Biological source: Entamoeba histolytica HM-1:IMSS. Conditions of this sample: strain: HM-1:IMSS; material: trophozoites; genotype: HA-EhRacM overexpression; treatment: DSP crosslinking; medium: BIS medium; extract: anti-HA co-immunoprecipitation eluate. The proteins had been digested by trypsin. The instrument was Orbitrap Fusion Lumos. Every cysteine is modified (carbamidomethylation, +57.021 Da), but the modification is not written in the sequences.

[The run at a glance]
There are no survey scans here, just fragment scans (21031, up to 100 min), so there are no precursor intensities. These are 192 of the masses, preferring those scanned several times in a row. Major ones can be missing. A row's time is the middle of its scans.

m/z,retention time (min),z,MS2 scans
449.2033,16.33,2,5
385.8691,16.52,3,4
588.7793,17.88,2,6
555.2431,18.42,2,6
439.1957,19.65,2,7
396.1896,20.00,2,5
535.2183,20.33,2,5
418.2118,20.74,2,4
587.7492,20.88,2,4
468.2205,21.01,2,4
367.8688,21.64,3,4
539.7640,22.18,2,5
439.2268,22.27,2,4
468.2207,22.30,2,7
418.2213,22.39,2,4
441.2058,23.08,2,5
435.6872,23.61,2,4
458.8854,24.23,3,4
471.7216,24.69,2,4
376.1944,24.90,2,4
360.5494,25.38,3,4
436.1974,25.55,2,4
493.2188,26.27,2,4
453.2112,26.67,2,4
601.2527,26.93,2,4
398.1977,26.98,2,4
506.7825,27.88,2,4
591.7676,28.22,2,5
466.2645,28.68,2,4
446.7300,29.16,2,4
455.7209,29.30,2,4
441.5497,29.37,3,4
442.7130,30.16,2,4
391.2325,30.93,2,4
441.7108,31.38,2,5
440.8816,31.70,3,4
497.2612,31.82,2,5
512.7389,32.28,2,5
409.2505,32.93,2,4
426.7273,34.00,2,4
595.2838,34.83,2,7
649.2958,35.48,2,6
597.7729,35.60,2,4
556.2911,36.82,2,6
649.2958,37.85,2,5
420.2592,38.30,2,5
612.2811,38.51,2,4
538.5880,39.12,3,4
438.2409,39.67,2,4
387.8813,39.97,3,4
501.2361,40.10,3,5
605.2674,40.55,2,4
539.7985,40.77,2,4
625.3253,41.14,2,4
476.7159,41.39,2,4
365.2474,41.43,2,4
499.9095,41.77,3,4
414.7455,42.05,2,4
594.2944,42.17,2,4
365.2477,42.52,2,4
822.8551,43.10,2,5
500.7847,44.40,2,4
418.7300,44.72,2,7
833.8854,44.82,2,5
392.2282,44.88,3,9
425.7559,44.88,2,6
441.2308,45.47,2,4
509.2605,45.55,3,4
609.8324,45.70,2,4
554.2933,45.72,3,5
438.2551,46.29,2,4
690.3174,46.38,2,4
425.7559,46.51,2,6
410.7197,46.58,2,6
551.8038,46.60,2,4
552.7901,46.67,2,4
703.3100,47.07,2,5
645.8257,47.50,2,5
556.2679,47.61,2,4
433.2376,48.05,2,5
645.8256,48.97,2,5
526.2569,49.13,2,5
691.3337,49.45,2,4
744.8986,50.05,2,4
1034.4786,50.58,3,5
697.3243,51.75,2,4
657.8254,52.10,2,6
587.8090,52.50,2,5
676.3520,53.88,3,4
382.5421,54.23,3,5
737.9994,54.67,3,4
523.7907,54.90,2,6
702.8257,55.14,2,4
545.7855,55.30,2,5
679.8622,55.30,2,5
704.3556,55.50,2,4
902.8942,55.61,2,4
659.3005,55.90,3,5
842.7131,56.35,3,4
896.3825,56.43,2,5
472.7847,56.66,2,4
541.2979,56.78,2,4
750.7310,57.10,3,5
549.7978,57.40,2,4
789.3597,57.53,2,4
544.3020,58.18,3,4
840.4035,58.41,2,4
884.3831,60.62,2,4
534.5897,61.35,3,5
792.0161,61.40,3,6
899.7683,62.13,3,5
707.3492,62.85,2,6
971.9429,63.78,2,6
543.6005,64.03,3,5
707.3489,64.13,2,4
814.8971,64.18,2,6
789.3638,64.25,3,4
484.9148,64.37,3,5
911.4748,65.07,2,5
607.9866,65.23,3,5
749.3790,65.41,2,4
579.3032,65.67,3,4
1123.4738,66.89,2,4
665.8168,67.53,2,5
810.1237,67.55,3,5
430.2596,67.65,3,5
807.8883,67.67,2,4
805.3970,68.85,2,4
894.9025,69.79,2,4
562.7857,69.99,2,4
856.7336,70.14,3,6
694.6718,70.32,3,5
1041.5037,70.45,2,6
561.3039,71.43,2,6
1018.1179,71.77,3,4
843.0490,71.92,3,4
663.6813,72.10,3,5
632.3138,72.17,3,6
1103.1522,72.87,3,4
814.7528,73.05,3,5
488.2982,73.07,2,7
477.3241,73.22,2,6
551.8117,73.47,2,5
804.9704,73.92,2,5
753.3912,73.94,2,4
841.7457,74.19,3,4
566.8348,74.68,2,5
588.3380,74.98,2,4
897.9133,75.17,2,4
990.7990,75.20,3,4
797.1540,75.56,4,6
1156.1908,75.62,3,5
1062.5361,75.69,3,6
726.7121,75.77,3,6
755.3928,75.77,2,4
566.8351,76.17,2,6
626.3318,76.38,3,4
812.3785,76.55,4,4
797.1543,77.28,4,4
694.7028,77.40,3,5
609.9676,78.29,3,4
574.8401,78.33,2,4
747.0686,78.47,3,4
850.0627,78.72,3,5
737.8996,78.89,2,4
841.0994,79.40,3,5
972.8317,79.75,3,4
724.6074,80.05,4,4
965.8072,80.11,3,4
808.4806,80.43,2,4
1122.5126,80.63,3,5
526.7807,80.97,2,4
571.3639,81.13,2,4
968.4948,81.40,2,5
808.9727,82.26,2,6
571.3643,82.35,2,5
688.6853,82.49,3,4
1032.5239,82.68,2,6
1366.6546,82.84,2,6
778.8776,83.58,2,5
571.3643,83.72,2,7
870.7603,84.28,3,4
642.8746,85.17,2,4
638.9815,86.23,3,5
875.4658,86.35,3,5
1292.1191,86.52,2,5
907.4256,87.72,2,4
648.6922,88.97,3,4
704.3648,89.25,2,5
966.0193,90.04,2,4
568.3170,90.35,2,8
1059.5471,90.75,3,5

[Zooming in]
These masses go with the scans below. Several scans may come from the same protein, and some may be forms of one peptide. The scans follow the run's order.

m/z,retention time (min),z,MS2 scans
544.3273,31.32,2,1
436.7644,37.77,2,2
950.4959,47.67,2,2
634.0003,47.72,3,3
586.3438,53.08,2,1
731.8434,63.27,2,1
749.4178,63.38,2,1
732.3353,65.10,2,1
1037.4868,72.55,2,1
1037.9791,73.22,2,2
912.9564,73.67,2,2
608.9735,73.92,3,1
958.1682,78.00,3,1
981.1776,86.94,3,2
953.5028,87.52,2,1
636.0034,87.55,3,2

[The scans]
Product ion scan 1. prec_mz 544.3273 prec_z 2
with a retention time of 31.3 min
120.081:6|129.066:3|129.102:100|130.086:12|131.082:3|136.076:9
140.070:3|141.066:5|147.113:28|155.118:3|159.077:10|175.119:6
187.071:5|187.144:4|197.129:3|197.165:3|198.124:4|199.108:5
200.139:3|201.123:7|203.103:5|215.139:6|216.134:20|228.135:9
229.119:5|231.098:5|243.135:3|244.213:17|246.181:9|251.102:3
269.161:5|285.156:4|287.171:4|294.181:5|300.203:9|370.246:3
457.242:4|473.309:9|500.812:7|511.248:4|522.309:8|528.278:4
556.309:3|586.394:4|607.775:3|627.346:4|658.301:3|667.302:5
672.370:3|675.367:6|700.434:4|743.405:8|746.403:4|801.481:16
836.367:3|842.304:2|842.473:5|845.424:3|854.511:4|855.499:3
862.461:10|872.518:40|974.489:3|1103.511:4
Peak identities:
| m/z | ion |
|---|---|
| 147.113 | y1 +K |
| 246.181 | y2 +V |
| 473.309 | y5 +GAV |
| 586.394 | y6 +L |
| 700.434 | y7 +N |
| 801.481 | y8 +T |
| 872.518 | y9 +A |
| 500.812 | y10++ +K |
| 216.134 | b2 +SK |
| 287.171 | b3 +A |
| 672.370 | b7 |
| 743.405 | b8 +A |
| 842.473 | b9 +V |
| 129.102 | y1-H2O |
| 130.086 | y1-NH3 |
| 854.511 | y9-H2O |
| 855.499 | y9-NH3 |
| 198.124 | b2-H2O |
| 199.108 | b2-NH3 |
| 269.161 | b3-H2O |
| 228.135 | int. GAV |
| 285.156 | int. NLG |
ID: SKATNLGAVVK
Match confidence: 0.99
Not ruled out: none found
Source protein: pyruvate dehydrogenase (NADP(+)) (EHI_051060, C4LTX6)

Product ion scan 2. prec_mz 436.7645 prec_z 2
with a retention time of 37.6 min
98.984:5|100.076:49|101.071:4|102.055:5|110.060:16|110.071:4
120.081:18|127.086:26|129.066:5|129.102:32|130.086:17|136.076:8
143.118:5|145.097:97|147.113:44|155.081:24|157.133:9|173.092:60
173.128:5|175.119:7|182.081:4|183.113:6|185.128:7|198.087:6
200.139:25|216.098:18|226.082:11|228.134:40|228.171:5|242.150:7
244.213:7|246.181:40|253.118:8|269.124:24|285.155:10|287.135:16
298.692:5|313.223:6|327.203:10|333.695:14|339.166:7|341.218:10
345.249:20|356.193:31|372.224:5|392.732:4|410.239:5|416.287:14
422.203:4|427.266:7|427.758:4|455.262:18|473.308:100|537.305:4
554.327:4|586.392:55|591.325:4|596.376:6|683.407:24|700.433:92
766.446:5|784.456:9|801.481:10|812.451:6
Compared with scan 1, the neutral mass is about 215.13 Da lighter. Shared peaks include that scan's y1, y2, y5, y6, y7 and y8.
Peak identities:
| m/z | ion |
|---|---|
| 147.113 | y1 +K |
| 246.181 | y2 +V |
| 345.249 | y3 +V |
| 416.287 | y4 +A |
| 473.308 | y5 +G |
| 586.392 | y6 +L |
| 700.433 | y7 +N |
| 801.481 | y8 +T |
| 173.092 | b2 +AT |
| 287.135 | b3 +N |
| 129.102 | y1-H2O |
| 130.086 | y1-NH3 |
| 228.171 | y2-H2O |
| 683.407 | y7-NH3 |
| 784.456 | y8-NH3 |
| 392.732 | y8-NH3++ |
| 155.081 | b2-H2O |
| 269.124 | b3-H2O |
| 145.097 | a2 |
| 427.758 | parent-H2O++ |
| 101.071 | int. GA-CO |
| 129.066 | int. GA |
| 198.087 | int. TN-H2O |
| 200.139 | int. NL-CO |
| 216.098 | int. TN |
| 228.134 | int. NL |
| 242.150 | int. LGA |
| 285.155 | int. NLG |
| 327.203 | int. GAVV |
| 341.218 | int. LGAV |
| 356.193 | int. NLGA |
ID: ATNLGAVVK
Match confidence: 0.99
Not ruled out: none found
Source protein: pyruvate dehydrogenase (NADP(+)) (EHI_051060, C4LTX6)

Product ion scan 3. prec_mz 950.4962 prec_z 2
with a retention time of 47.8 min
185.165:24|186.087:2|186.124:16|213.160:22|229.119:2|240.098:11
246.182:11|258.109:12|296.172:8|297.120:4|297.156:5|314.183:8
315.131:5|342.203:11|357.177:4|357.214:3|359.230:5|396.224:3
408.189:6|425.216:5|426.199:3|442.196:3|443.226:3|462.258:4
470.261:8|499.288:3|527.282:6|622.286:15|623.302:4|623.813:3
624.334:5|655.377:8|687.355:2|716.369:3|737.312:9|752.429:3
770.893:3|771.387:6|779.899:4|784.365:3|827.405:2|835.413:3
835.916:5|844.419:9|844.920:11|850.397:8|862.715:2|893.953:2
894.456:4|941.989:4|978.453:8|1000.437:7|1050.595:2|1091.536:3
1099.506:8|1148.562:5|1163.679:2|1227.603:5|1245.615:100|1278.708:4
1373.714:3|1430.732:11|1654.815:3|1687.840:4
Peak identities:
| m/z | ion |
|---|---|
| 246.182 | y2 +VK |
| 462.258 | y4 +SE |
| 622.286 | y5 +C |
| 737.312 | y6 +D |
| 850.397 | y7 +L |
| 978.453 | y8 +Q |
| 1091.536 | y9 +L |
| 1148.562 | y10 +G |
| 1245.615 | y11 +P |
| 1373.714 | y12 +K |
| 687.355 | y12++ |
| 1430.732 | y13 +G |
| 779.899 | y14++ +Q |
| 1687.840 | y15 +E |
| 844.419 | y15++ |
| 893.953 | y16++ +V |
| 213.160 | b2 +LV |
| 342.203 | b3 +E |
| 470.261 | b4 +Q |
| 527.282 | b5 +G |
| 655.377 | b6 +K |
| 752.429 | b7 +P |
| 1050.595 | b10 +GLQ |
| 1163.679 | b11 +L |
| 1278.708 | b12 +D |
| 1654.815 | b15 +CSE |
| 357.214 | y3-H2O |
| 1227.603 | y11-H2O |
| 770.893 | y14-H2O++ |
| 771.387 | y14-NH3++ |
| 835.413 | y15-H2O++ |
| 396.224 | b8-H2O++ |
| 185.165 | a2 |
| 499.288 | a5 |
| 941.989 | parent-NH3++ |
| 186.087 | int. QG |
| 186.124 | int. GK |
| 229.119 | int. VE |
| 240.098 | int. EQ-H2O |
| 258.109 | int. EQ |
| 297.120 | int. EQG-H2O |
| 314.183 | int. QGK |
| 315.131 | int. EQG |
| 357.177 | int. VEQ |
| 443.226 | int. EQGK |
| 624.334 | int. PGLQLD |
| 835.916 | y15-H2O++ isotope |
| 844.920 | y15++ isotope |
| 894.456 | y16++ isotope |
ID: LVEQGKPGLQLDCSEVK
Match confidence: 0.99
Not ruled out: none found
Source protein: pyruvate dehydrogenase (NADP(+)) (EHI_051060, C4LTX6)

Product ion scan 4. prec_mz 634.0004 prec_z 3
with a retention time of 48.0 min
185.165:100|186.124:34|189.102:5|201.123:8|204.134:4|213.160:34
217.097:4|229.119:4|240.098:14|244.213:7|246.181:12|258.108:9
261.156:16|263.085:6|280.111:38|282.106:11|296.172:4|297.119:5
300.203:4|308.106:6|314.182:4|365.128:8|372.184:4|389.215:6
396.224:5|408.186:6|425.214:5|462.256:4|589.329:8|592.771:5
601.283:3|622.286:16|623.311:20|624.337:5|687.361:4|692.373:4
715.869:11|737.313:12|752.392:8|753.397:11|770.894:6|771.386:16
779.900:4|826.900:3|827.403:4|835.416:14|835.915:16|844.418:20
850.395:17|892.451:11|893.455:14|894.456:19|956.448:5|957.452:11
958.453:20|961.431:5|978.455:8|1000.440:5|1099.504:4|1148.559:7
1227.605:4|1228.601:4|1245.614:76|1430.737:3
Same neutral mass as scan 3, at another charge and at about the same time. The peaks in common include scan 3's y7, y8, y10, y11, y12++, y13, y14++ and y15++.
Peak identities:
| m/z | ion |
|---|---|
| 246.181 | y2 +VK |
| 462.256 | y4 +SE |
| 622.286 | y5 +C |
| 737.313 | y6 +D |
| 850.395 | y7 +L |
| 978.455 | y8 +Q |
| 1148.559 | y10 +GL |
| 1245.614 | y11 +P |
| 623.311 | y11++ |
| 687.361 | y12++ +K |
| 1430.737 | y13 +G |
| 715.869 | y13++ |
| 779.900 | y14++ +Q |
| 844.418 | y15++ +E |
| 213.160 | b2 +LV |
| 961.431 | y8-NH3 |
| 1227.605 | y11-H2O |
| 770.894 | y14-H2O++ |
| 771.386 | y14-NH3++ |
| 835.416 | y15-H2O++ |
| 835.915 | y15-NH3++ |
| 396.224 | b8-H2O++ |
| 185.165 | a2 |
| 186.124 | int. GK |
| 201.123 | int. VE-CO |
| 229.119 | int. VE |
| 240.098 | int. EQ-H2O |
| 258.108 | int. EQ |
| 314.182 | int. QGK |
| 624.337 | int. PGLQLD |
| 1228.601 | y11-H2O isotope |
ID: LVEQGKPGLQLDCSEVK
Match confidence: 0.99
Not ruled out: none found
Source protein: pyruvate dehydrogenase (NADP(+)) (EHI_051060, C4LTX6)

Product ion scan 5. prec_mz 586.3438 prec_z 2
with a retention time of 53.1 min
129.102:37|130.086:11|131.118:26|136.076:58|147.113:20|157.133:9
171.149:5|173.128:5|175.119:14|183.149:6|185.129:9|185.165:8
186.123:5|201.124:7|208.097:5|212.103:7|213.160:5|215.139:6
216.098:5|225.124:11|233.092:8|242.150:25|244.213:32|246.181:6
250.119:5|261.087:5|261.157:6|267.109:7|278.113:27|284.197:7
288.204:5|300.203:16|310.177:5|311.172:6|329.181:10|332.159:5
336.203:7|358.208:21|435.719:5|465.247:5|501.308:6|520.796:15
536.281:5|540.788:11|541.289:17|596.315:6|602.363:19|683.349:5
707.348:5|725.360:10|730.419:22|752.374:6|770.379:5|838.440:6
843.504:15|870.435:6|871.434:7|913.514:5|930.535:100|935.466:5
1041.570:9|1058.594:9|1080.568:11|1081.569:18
Peak identities:
| m/z | ion |
|---|---|
| 175.119 | y1 +R |
| 288.204 | y2 +L |
| 602.363 | y5 +SNI |
| 730.419 | y6 +Q |
| 843.504 | y7 +L |
| 930.535 | y8 +S |
| 1058.594 | y9 +Q |
| 242.150 | b2 +IQ |
| 329.181 | b3 +S |
| 913.514 | y8-NH3 |
| 1041.570 | y9-NH3 |
| 520.796 | y9-H2O++ |
| 225.124 | b2-NH3 |
| 311.172 | b3-H2O |
ID: IQSLQSNILR
Match confidence: 0.99
Not ruled out: none found
Source protein: Nuclear pore protein (EHI_021460, C4M060)

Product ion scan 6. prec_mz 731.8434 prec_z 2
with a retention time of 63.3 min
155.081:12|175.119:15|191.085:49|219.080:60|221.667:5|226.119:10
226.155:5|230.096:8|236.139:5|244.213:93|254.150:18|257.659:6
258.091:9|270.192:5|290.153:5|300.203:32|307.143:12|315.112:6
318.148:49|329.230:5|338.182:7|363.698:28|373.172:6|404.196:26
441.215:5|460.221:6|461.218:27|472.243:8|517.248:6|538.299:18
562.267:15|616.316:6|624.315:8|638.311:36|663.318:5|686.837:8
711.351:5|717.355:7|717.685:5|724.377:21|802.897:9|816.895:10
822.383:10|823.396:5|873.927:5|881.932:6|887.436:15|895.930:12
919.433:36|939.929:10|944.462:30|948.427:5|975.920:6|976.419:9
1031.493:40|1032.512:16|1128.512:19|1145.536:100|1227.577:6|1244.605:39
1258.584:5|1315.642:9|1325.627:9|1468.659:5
Peak identities:
| m/z | ion |
|---|---|
| 175.119 | y1 +R |
| 338.182 | y2 +Y |
| 538.299 | y4 +SL |
| 724.377 | y5 +W |
| 887.436 | y6 +Y |
| 944.462 | y7 +G |
| 1031.493 | y8 +S |
| 1145.536 | y9 +N |
| 1244.605 | y10 +V |
| 1315.642 | y11 +A |
| 219.080 | b2 +M(ox)A |
| 318.148 | b3 +V |
| 1128.512 | y9-NH3 |
| 1227.577 | y10-NH3 |
| 155.081 | b2-CH4SO |
| 254.150 | b3-CH4SO |
| 191.085 | a2 |
| 290.153 | a3 |
ID: M(ox)AVNSGYWSLYR
Match confidence: 0.99
Not ruled out: none found
Source protein: pyruvate dehydrogenase (NADP(+)) (EHI_051060, C4LTX6)

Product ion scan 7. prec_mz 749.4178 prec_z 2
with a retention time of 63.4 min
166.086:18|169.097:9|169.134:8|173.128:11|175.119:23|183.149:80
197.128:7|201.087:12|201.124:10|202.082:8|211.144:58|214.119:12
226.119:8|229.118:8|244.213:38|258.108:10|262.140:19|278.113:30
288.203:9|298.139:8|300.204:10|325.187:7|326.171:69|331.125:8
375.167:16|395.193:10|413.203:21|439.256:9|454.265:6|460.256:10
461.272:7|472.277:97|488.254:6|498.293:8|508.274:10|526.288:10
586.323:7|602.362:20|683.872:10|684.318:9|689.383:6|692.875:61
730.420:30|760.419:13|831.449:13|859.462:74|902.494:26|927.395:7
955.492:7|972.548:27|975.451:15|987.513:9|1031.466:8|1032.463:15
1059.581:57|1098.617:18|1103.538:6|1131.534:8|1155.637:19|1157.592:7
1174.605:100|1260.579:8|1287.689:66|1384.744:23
Peak identities:
| m/z | ion |
|---|---|
| 175.119 | y1 +R |
| 288.203 | y2 +L |
| 602.362 | y5 +SQV |
| 730.420 | y6 +Q |
| 859.462 | y7 +E |
| 972.548 | y8 +I |
| 1059.581 | y9 +S |
| 1174.605 | y10 +D |
| 1287.689 | y11 +L |
| 1384.744 | y12 +P |
| 692.875 | y12++ |
| 211.144 | b2 +IP |
| 439.256 | b4 +LD |
| 526.288 | b5 +S |
| 683.872 | y12-H2O++ |
| 508.274 | b5-H2O |
| 183.149 | a2 |
| 498.293 | a5 |
| 173.128 | int. SI-CO |
| 201.124 | int. SI |
| 229.118 | int. LD |
| 258.108 | int. EQ |
| 326.171 | int. PLD |
| 413.203 | int. PLDS |
ID: IPLDSIEQSQVLR
Match confidence: 0.99
Not ruled out: none found
Source protein: Nuclear pore protein (EHI_021460, C4M060)
Apparently also in the isolation window: AAAEGPVAAAIDASGVK (2+, m/z 749.40): b3 214.119, y5 461.272, y7 689.383, y8 760.419, y10 902.494, y12 1098.617, y13 1155.637

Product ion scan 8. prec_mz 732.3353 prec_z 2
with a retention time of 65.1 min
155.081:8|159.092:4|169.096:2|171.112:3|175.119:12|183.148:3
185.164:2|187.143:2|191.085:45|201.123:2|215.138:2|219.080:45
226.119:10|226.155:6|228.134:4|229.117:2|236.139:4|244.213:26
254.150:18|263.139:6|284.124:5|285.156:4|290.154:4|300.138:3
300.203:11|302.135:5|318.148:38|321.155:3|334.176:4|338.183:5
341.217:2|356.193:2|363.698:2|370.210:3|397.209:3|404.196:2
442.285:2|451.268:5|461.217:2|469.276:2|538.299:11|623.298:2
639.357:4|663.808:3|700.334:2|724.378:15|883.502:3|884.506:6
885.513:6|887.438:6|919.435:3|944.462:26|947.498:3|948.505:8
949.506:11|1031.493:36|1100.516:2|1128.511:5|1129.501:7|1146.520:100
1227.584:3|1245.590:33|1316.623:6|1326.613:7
Against scan 6, this peptide measures about 0.98 Da heavier. Shared peaks include scan 6's b3, y1, y2, y4, y5, y6, y7 and y8. Moved by the same mass: that scan's y9 to 1146.520, y10 to 1245.590, y11 to 1316.623.
Peak identities:
| m/z | ion |
|---|---|
| 175.119 | y1 +R |
| 338.183 | y2 +Y |
| 451.268 | y3 +L |
| 538.299 | y4 +S |
| 724.378 | y5 +W |
| 887.438 | y6 +Y |
| 944.462 | y7 +G |
| 1031.493 | y8 +S |
| 1146.520 | y9 +N(deam) |
| 1245.590 | y10 +V |
| 623.298 | y10++ |
| 1316.623 | y11 +A |
| 219.080 | b2 +M(ox)A |
| 318.148 | b3 +V |
| 321.155 | y2-NH3 |
| 1128.511 | y9-H2O |
| 1129.501 | y9-NH3 |
| 1227.584 | y10-H2O |
| 155.081 | b2-CH4SO |
| 254.150 | b3-CH4SO |
| 300.138 | b3-H2O |
| 191.085 | a2 |
| 290.154 | a3 |
| 700.334 | parent-CH4SO++ |
| 171.112 | int. AV |
| 201.123 | int. SL |
| 284.124 | int. VN(deam)S-H2O |
| 302.135 | int. VN(deam)S |
| 159.092 | imm. W |
ID: M(ox)AVN(deam)SGYWSLYR
Match confidence: 0.99
Not ruled out: none found
Source protein: pyruvate dehydrogenase (NADP(+)) (EHI_051060, C4LTX6)

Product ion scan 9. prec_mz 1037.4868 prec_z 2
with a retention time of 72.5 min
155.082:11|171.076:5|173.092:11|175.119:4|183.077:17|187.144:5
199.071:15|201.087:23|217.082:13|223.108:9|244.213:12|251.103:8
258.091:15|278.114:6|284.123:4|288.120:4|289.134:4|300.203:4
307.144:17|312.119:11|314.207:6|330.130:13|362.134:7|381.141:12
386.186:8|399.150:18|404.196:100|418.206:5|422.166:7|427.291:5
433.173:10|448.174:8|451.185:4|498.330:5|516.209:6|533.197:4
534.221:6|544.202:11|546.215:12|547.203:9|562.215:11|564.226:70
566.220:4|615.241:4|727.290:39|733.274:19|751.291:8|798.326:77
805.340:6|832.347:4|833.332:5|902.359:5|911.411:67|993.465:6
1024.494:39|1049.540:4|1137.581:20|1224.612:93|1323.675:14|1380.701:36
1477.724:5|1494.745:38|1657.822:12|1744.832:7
Peak identities:
| m/z | ion |
|---|---|
| 307.144 | y2 +CK |
| 404.196 | y3 +P |
| 564.226 | y4 +C |
| 727.290 | y5 +Y |
| 798.326 | y6 +A |
| 911.411 | y7 +I |
| 1024.494 | y8 +I |
| 1137.581 | y9 +L |
| 1224.612 | y10 +S |
| 1323.675 | y11 +V |
| 1380.701 | y12 +G |
| 1494.745 | y13 +N |
| 1744.832 | y15 +SY |
| 201.087 | b2 +EA |
| 330.130 | b3 +E |
| 751.291 | b7 |
| 289.134 | y2-H2O |
| 386.186 | y3-H2O |
| 546.215 | y4-H2O |
| 547.203 | y4-NH3 |
| 1477.724 | y13-NH3 |
| 183.077 | b2-H2O |
| 312.119 | b3-H2O |
| 399.150 | b4-H2O |
| 562.215 | b5-H2O |
| 733.274 | b7-H2O |
| 832.347 | b8-H2O |
| 833.332 | b8-NH3 |
| 173.092 | a2 |
| 199.071 | int. ES-H2O |
| 217.082 | int. ES |
| 223.108 | int. SY-CO |
| 251.103 | int. SY |
| 258.091 | int. CP |
| 278.114 | int. YN |
| 288.120 | int. AES |
| 314.207 | int. SLI |
| 422.166 | int. SYNG |
| 427.291 | int. SLII |
| 451.185 | int. AESY |
ID: EAESYNGVSLIIAYCPCK
Match confidence: 0.99
Not ruled out: none found
Source protein: pyruvate dehydrogenase (NADP(+)) (EHI_051060, C4LTX6)

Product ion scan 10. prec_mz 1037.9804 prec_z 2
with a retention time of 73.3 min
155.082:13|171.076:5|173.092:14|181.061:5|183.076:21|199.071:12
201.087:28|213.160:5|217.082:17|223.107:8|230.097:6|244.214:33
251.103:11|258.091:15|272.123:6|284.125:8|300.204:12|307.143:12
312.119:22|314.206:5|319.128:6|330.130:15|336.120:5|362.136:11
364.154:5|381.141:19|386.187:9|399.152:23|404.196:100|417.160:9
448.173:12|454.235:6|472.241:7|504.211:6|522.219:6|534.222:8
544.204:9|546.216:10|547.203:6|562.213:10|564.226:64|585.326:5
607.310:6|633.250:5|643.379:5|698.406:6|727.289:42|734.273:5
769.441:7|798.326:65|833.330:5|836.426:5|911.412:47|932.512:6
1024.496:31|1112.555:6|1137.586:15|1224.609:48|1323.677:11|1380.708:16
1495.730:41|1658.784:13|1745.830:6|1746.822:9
Relative to scan 9, the neutral mass is about 0.99 Da heavier. Recurring here: that scan's y5, y6, y7, y8, y9, y10, y11 and y12. Moved by the same mass: scan 9's y13 to 1495.730, y15 to 1745.830.
Peak identities:
| m/z | ion |
|---|---|
| 307.143 | y2 +CK |
| 404.196 | y3 +P |
| 564.226 | y4 +C |
| 727.289 | y5 +Y |
| 798.326 | y6 +A |
| 911.412 | y7 +I |
| 1024.496 | y8 +I |
| 1137.586 | y9 +L |
| 1224.609 | y10 +S |
| 1323.677 | y11 +V |
| 1380.708 | y12 +G |
| 1495.730 | y13 +N(deam) |
| 1658.784 | y14 +Y |
| 1745.830 | y15 +S |
| 201.087 | b2 +EA |
| 330.130 | b3 +E |
| 417.160 | b4 +S |
| 386.187 | y3-H2O |
| 546.216 | y4-H2O |
| 547.203 | y4-NH3 |
| 183.076 | b2-H2O |
| 312.119 | b3-H2O |
| 399.152 | b4-H2O |
| 562.213 | b5-H2O |
| 833.330 | b8-H2O |
| 173.092 | a2 |
| 199.071 | int. ES-H2O |
| 217.082 | int. ES |
| 223.107 | int. SY-CO |
| 230.097 | int. CP-CO |
| 251.103 | int. SY |
| 258.091 | int. CP |
| 272.123 | int. N(deam)GV |
| 314.206 | int. SLI |
| 336.120 | int. YN(deam)G |
| 1746.822 | y15 isotope |
ID: EAESYN(deam)GVSLIIAYCPCK
Match confidence: 0.99
Not ruled out: none found
Source protein: pyruvate dehydrogenase (NADP(+)) (EHI_051060, C4LTX6)

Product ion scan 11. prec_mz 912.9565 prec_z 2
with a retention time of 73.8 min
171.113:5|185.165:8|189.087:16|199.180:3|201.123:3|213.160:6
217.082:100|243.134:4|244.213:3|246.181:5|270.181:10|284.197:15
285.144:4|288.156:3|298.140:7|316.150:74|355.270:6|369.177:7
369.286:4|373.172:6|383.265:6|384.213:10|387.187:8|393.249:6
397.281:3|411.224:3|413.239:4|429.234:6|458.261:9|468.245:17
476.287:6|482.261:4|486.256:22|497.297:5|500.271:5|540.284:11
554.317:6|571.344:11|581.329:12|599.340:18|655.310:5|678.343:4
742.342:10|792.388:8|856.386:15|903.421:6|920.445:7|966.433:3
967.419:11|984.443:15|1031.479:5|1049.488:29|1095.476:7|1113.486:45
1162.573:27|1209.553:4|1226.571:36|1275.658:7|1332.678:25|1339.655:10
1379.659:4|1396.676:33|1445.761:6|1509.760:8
Peak identities:
| m/z | ion |
|---|---|
| 246.181 | y2 +VK |
| 393.249 | y3 +F |
| 540.284 | y4 +M(ox) |
| 655.310 | y5 +D |
| 742.342 | y6 +S |
| 856.386 | y7 +N |
| 984.443 | y8 +Q |
| 1113.486 | y9 +E |
| 1226.571 | y10 +I |
| 1339.655 | y11 +L |
| 1396.676 | y12 +G |
| 1509.760 | y13 +L |
| 217.082 | b2 +SE |
| 316.150 | b3 +V |
| 429.234 | b4 +L |
| 486.256 | b5 +G |
| 599.340 | b6 +L |
| 476.287 | y4-CH4SO |
| 678.343 | y6-CH4SO |
| 792.388 | y7-CH4SO |
| 920.445 | y8-CH4SO |
| 966.433 | y8-H2O |
| 967.419 | y8-NH3 |
| 1049.488 | y9-CH4SO |
| 1095.476 | y9-H2O |
| 1162.573 | y10-CH4SO |
| 1209.553 | y10-NH3 |
| 1275.658 | y11-CH4SO |
| 1332.678 | y12-CH4SO |
| 1379.659 | y12-NH3 |
| 1445.761 | y13-CH4SO |
| 298.140 | b3-H2O |
| 411.224 | b4-H2O |
| 468.245 | b5-H2O |
| 581.329 | b6-H2O |
| 189.087 | a2 |
| 288.156 | a3 |
| 458.261 | a5 |
| 571.344 | a6 |
| 171.113 | int. LG |
| 185.165 | int. VL-CO |
| 213.160 | int. VL |
| 243.134 | int. IE |
| 270.181 | int. VLG |
| 284.197 | int. LGL |
| 383.265 | int. VLGL |
| 397.281 | int. LGLI |
| 413.239 | int. GLIE |
ID: SEVLGLIEQNSDM(ox)FVK
Match confidence: 0.99
Not ruled out: none found
Source protein: pyruvate dehydrogenase (NADP(+)) (EHI_051060, C4LTX6)

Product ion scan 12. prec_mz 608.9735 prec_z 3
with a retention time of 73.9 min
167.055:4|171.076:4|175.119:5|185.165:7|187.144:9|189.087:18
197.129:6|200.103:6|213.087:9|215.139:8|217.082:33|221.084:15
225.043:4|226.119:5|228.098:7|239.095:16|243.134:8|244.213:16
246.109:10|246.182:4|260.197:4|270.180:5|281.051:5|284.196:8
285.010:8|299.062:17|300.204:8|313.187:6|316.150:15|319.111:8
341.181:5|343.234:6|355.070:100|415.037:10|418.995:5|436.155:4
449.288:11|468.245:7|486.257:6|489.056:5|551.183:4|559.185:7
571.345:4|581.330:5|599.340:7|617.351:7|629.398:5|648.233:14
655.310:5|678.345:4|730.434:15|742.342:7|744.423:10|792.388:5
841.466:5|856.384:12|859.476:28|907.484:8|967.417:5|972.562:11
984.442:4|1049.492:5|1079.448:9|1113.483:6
The same neutral mass as scan 11, at another charge and at about the same time. Shared peaks include that scan's b5, b6, y2, y5, y6, y7, y8 and y9.
Peak identities:
| m/z | ion |
|---|---|
| 246.182 | y2 +VK |
| 197.129 | y3++ +F |
| 655.310 | y5 +DM(ox) |
| 742.342 | y6 +S |
| 856.384 | y7 +N |
| 984.442 | y8 +Q |
| 1113.483 | y9 +E |
| 217.082 | b2 +SE |
| 316.150 | b3 +V |
| 486.257 | b5 +LG |
| 599.340 | b6 +L |
| 841.466 | b8 +IE |
| 678.345 | y6-CH4SO |
| 792.388 | y7-CH4SO |
| 967.417 | y8-NH3 |
| 1049.492 | y9-CH4SO |
| 468.245 | b5-H2O |
| 581.330 | b6-H2O |
| 189.087 | a2 |
| 571.345 | a6 |
| 270.180 | int. VLG |
| 284.196 | int. LGL |
ID: SEVLGLIEQNSDM(ox)FVK
Match confidence: 0.99
Not ruled out: none found
Source protein: pyruvate dehydrogenase (NADP(+)) (EHI_051060, C4LTX6)
Apparently also in the isolation window: SGTLELDELLK (2+, m/z 609.34): b3 246.109, y2 260.197, y5 617.351, y6 730.434, y7 859.476, y8 972.562

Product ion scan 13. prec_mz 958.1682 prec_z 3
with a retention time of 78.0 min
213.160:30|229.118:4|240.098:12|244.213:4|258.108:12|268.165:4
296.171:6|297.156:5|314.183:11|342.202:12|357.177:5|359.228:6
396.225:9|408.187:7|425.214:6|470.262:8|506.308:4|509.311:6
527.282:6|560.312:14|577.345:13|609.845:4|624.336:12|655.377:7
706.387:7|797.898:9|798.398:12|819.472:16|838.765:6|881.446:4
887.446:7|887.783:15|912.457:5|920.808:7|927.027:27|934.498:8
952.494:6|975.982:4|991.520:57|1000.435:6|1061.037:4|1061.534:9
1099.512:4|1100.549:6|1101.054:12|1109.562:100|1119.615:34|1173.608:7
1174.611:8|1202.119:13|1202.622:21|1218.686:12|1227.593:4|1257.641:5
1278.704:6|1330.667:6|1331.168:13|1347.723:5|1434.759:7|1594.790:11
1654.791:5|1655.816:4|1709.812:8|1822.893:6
Compared with scan 4, the neutral mass is about 972.50 Da heavier. Shared peaks include that scan's b2. Shifted by that mass: scan 4's y2 to 1218.686 (y11 here), y4 to 1434.759 (y13 here), y5 to 1594.790 (y14 here), y6 to 1709.812 (y15 here), y7 to 1822.893 (y16 here).
Peak identities:
| m/z | ion |
|---|---|
| 506.308 | y4 |
| 577.345 | y5 +A |
| 706.387 | y6 +E |
| 819.472 | y7 +L |
| 934.498 | y8 +D |
| 991.520 | y9 +G |
| 1119.615 | y10 +K |
| 560.312 | y10++ |
| 1218.686 | y11 +V |
| 609.845 | y11++ |
| 1347.723 | y12 +E |
| 1434.759 | y13 +S |
| 1594.790 | y14 +C |
| 797.898 | y14++ |
| 1709.812 | y15 +D |
| 1822.893 | y16 +L |
| 975.982 | y17++ +Q |
| 1061.037 | y19++ +GL |
| 1109.562 | y20++ +P |
| 1173.608 | y21++ +K |
| 1202.119 | y22++ +G |
| 1330.667 | y24++ +EQ |
| 887.446 | y24+++ |
| 213.160 | b2 +LV |
| 342.202 | b3 +E |
| 470.262 | b4 +Q |
| 527.282 | b5 +G |
| 655.377 | b6 +K |
| 1278.704 | b12 |
| 1257.641 | b23++ |
| 1100.549 | y20-H2O++ |
| 1101.054 | y20-NH3++ |
| 396.225 | b8-H2O++ |
| 952.494 | parent-NH3+++ |
| 229.118 | int. VE |
| 240.098 | int. EQ-H2O |
| 258.108 | int. EQ |
| 268.165 | int. PGL |
| 314.183 | int. QGK |
| 357.177 | int. VEQ |
| 509.311 | int. PGLQL |
| 624.336 | int. PGLQLD |
| 798.398 | y14++ isotope |
| 887.783 | y24+++ isotope |
| 1061.534 | y19++ isotope |
| 1202.622 | y22++ isotope |
| 1331.168 | y24++ isotope |
ID: LVEQGKPGLQLDCSEVKGDLEAFLAR
Match confidence: 0.99
Not ruled out: none found
Source protein: pyruvate dehydrogenase (NADP(+)) (EHI_051060, C4LTX6)

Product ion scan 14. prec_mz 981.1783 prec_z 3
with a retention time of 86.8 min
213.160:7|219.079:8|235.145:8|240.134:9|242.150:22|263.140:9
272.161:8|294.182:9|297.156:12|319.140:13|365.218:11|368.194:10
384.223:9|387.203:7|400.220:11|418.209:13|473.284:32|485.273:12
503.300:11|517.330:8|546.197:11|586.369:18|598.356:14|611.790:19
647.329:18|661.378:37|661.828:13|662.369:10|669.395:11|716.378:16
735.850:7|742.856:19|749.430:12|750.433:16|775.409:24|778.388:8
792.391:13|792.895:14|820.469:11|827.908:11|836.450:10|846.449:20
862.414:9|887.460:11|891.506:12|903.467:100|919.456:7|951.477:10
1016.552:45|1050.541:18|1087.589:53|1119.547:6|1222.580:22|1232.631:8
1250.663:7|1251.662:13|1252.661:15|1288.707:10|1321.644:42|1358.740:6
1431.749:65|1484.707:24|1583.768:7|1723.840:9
Peak identities:
| m/z | ion |
|---|---|
| 294.182 | y2 +FK |
| 365.218 | y3 +A |
| 775.409 | y7 |
| 846.449 | y8 +A |
| 903.467 | y9 +G |
| 1016.552 | y10 +L |
| 1087.589 | y11 +A |
| 1358.740 | y14 +ASI |
| 485.273 | b5 |
| 598.356 | b6 +I |
| 669.395 | b7 +A |
| 887.460 | b9 +M(ox)A |
| 1050.541 | b10 +Y |
| 1222.580 | b12 +GD |
| 611.790 | b12++ |
| 1321.644 | b13 +V |
| 1484.707 | b14 +Y |
| 742.856 | b14++ |
| 1583.768 | b15 +V |
| 792.391 | b15++ |
| 827.908 | b16++ +A |
| 1723.840 | b17-H2O |
| 862.414 | b17-H2O++ |
| 919.456 | b18-NH3++ |
| 219.079 | int. AM(ox) |
| 235.145 | int. VY-CO |
| 242.150 | int. LGA |
| 263.140 | int. VY |
| 272.161 | int. ASI |
| 297.156 | int. PAQ |
| 368.194 | int. PAQA |
| 418.209 | int. AQAF |
| 792.895 | b15++ isotope |
ID: KDLGAIAM(ox)AYGDVYVASIALGANPAQAFK
Match confidence: 0.99
Not ruled out: none found
Source protein: pyruvate dehydrogenase (NADP(+)) (EHI_051060, C4LTX6)

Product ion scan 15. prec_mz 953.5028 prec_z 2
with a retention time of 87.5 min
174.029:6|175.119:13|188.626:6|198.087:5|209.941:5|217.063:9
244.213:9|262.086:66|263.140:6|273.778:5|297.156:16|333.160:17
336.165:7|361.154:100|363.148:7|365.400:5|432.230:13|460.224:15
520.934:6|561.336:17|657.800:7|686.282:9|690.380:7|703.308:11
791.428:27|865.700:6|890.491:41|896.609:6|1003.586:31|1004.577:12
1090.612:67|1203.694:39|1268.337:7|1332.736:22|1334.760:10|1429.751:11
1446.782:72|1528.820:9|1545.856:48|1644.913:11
Peak identities:
| m/z | ion |
|---|---|
| 175.119 | y1 +R |
| 561.336 | y5 |
| 690.380 | y6 +E |
| 791.428 | y7 +T |
| 890.491 | y8 +V |
| 1003.586 | y9 +I |
| 1090.612 | y10 +S |
| 1203.694 | y11 +L |
| 1332.736 | y12 +E |
| 1446.782 | y13 +N |
| 1545.856 | y14 +V |
| 1644.913 | y15 +V |
| 262.086 | b2 +M(ox)N |
| 361.154 | b3 +V |
| 460.224 | b4 +V |
| 703.308 | b6 +NE |
| 1429.751 | y13-NH3 |
| 1528.820 | y14-NH3 |
| 198.087 | b2-CH4SO |
| 297.156 | b3-CH4SO |
| 686.282 | b6-NH3 |
| 333.160 | a3 |
| 432.230 | a4 |
ID: M(ox)NVVNELSIVTESVLSR
Match confidence: 0.99
Not ruled out: none found
Source protein: Nuclear pore protein (EHI_021460, C4M060)

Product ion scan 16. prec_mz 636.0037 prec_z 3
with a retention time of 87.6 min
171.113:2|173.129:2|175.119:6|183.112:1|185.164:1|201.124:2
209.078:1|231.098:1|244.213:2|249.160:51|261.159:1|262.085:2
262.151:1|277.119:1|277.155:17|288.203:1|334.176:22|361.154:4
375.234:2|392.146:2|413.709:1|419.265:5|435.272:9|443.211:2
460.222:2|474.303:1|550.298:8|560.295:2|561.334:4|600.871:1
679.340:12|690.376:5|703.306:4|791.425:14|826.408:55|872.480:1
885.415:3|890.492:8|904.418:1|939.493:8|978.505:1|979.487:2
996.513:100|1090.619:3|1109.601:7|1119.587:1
The same neutral mass as scan 15, at another charge and at about the same time. The peaks in common include that scan's b3, b4, b6, y1, y5, y6, y7 and y8.
Peak identities:
| m/z | ion |
|---|---|
| 175.119 | y1 +R |
| 262.151 | y2 +S |
| 375.234 | y3 +L |
| 474.303 | y4 +V |
| 561.334 | y5 +S |
| 690.376 | y6 +E |
| 791.425 | y7 +T |
| 890.492 | y8 +V |
| 262.085 | b2 +M(ox)N |
| 361.154 | b3 +V |
| 460.222 | b4 +V |
| 703.306 | b6 +NE |
| 872.480 | y8-H2O |
| 885.415 | b8-H2O |
ID: M(ox)NVVNELSIVTESVLSR
Match confidence: 0.99
Not ruled out: none found
Source protein: Nuclear pore protein (EHI_021460, C4M060)
Apparently also in the isolation window: YLGIFEDFLR (2+, m/z 636.84): b2 277.155, y2 288.203, b3 334.176, y3 435.272, y4 550.298, y5 679.340, y6 826.408, y7 939.493, y8 996.513, y9 1109.601

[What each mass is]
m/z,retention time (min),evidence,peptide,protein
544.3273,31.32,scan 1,SKATNLGAVVK,pyruvate dehydrogenase (NADP(+)) (C4LTX6)
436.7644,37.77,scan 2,ATNLGAVVK,pyruvate dehydrogenase (NADP(+)) (C4LTX6)
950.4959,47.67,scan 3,LVEQGKPGLQLDCSEVK,pyruvate dehydrogenase (NADP(+)) (C4LTX6)
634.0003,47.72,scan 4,LVEQGKPGLQLDCSEVK,pyruvate dehydrogenase (NADP(+)) (C4LTX6)
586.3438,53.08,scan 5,IQSLQSNILR,Nuclear pore protein (C4M060)
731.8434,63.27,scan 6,M(ox)AVNSGYWSLYR,pyruvate dehydrogenase (NADP(+)) (C4LTX6)
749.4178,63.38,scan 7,IPLDSIEQSQVLR,Nuclear pore protein (C4M060)
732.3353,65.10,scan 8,M(ox)AVN(deam)SGYWSLYR,pyruvate dehydrogenase (NADP(+)) (C4LTX6)
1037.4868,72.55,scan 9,EAESYNGVSLIIAYCPCK,pyruvate dehydrogenase (NADP(+)) (C4LTX6)
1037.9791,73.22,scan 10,EAESYN(deam)GVSLIIAYCPCK,pyruvate dehydrogenase (NADP(+)) (C4LTX6)
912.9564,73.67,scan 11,SEVLGLIEQNSDM(ox)FVK,pyruvate dehydrogenase (NADP(+)) (C4LTX6)
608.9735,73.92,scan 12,SEVLGLIEQNSDM(ox)FVK,pyruvate dehydrogenase (NADP(+)) (C4LTX6)
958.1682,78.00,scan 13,LVEQGKPGLQLDCSEVKGDLEAFLAR,pyruvate dehydrogenase (NADP(+)) (C4LTX6)
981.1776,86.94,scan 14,KDLGAIAM(ox)AYGDVYVASIALGANPAQAFK,pyruvate dehydrogenase (NADP(+)) (C4LTX6)
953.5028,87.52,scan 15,M(ox)NVVNELSIVTESVLSR,Nuclear pore protein (C4M060)
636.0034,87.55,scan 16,M(ox)NVVNELSIVTESVLSR,Nuclear pore protein (C4M060)

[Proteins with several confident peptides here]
- Scans 1, 2, 3, 4, 6, 8, 9, 10, 11, 12, 13 and 14: 8 peptides of pyruvate dehydrogenase (NADP(+)) (EHI_051060, C4LTX6). These scans cover residues 933-948, 996-1006, 1017-1045, 1049-1066, 1081-1092 and 1097-1122 of its 1162 residues.
- Scans 5, 7, 15 and 16: 3 peptides of Nuclear pore protein (EHI_021460, C4M060). These scans cover residues 173-185, 557-573 and 628-637 of its 708 residues.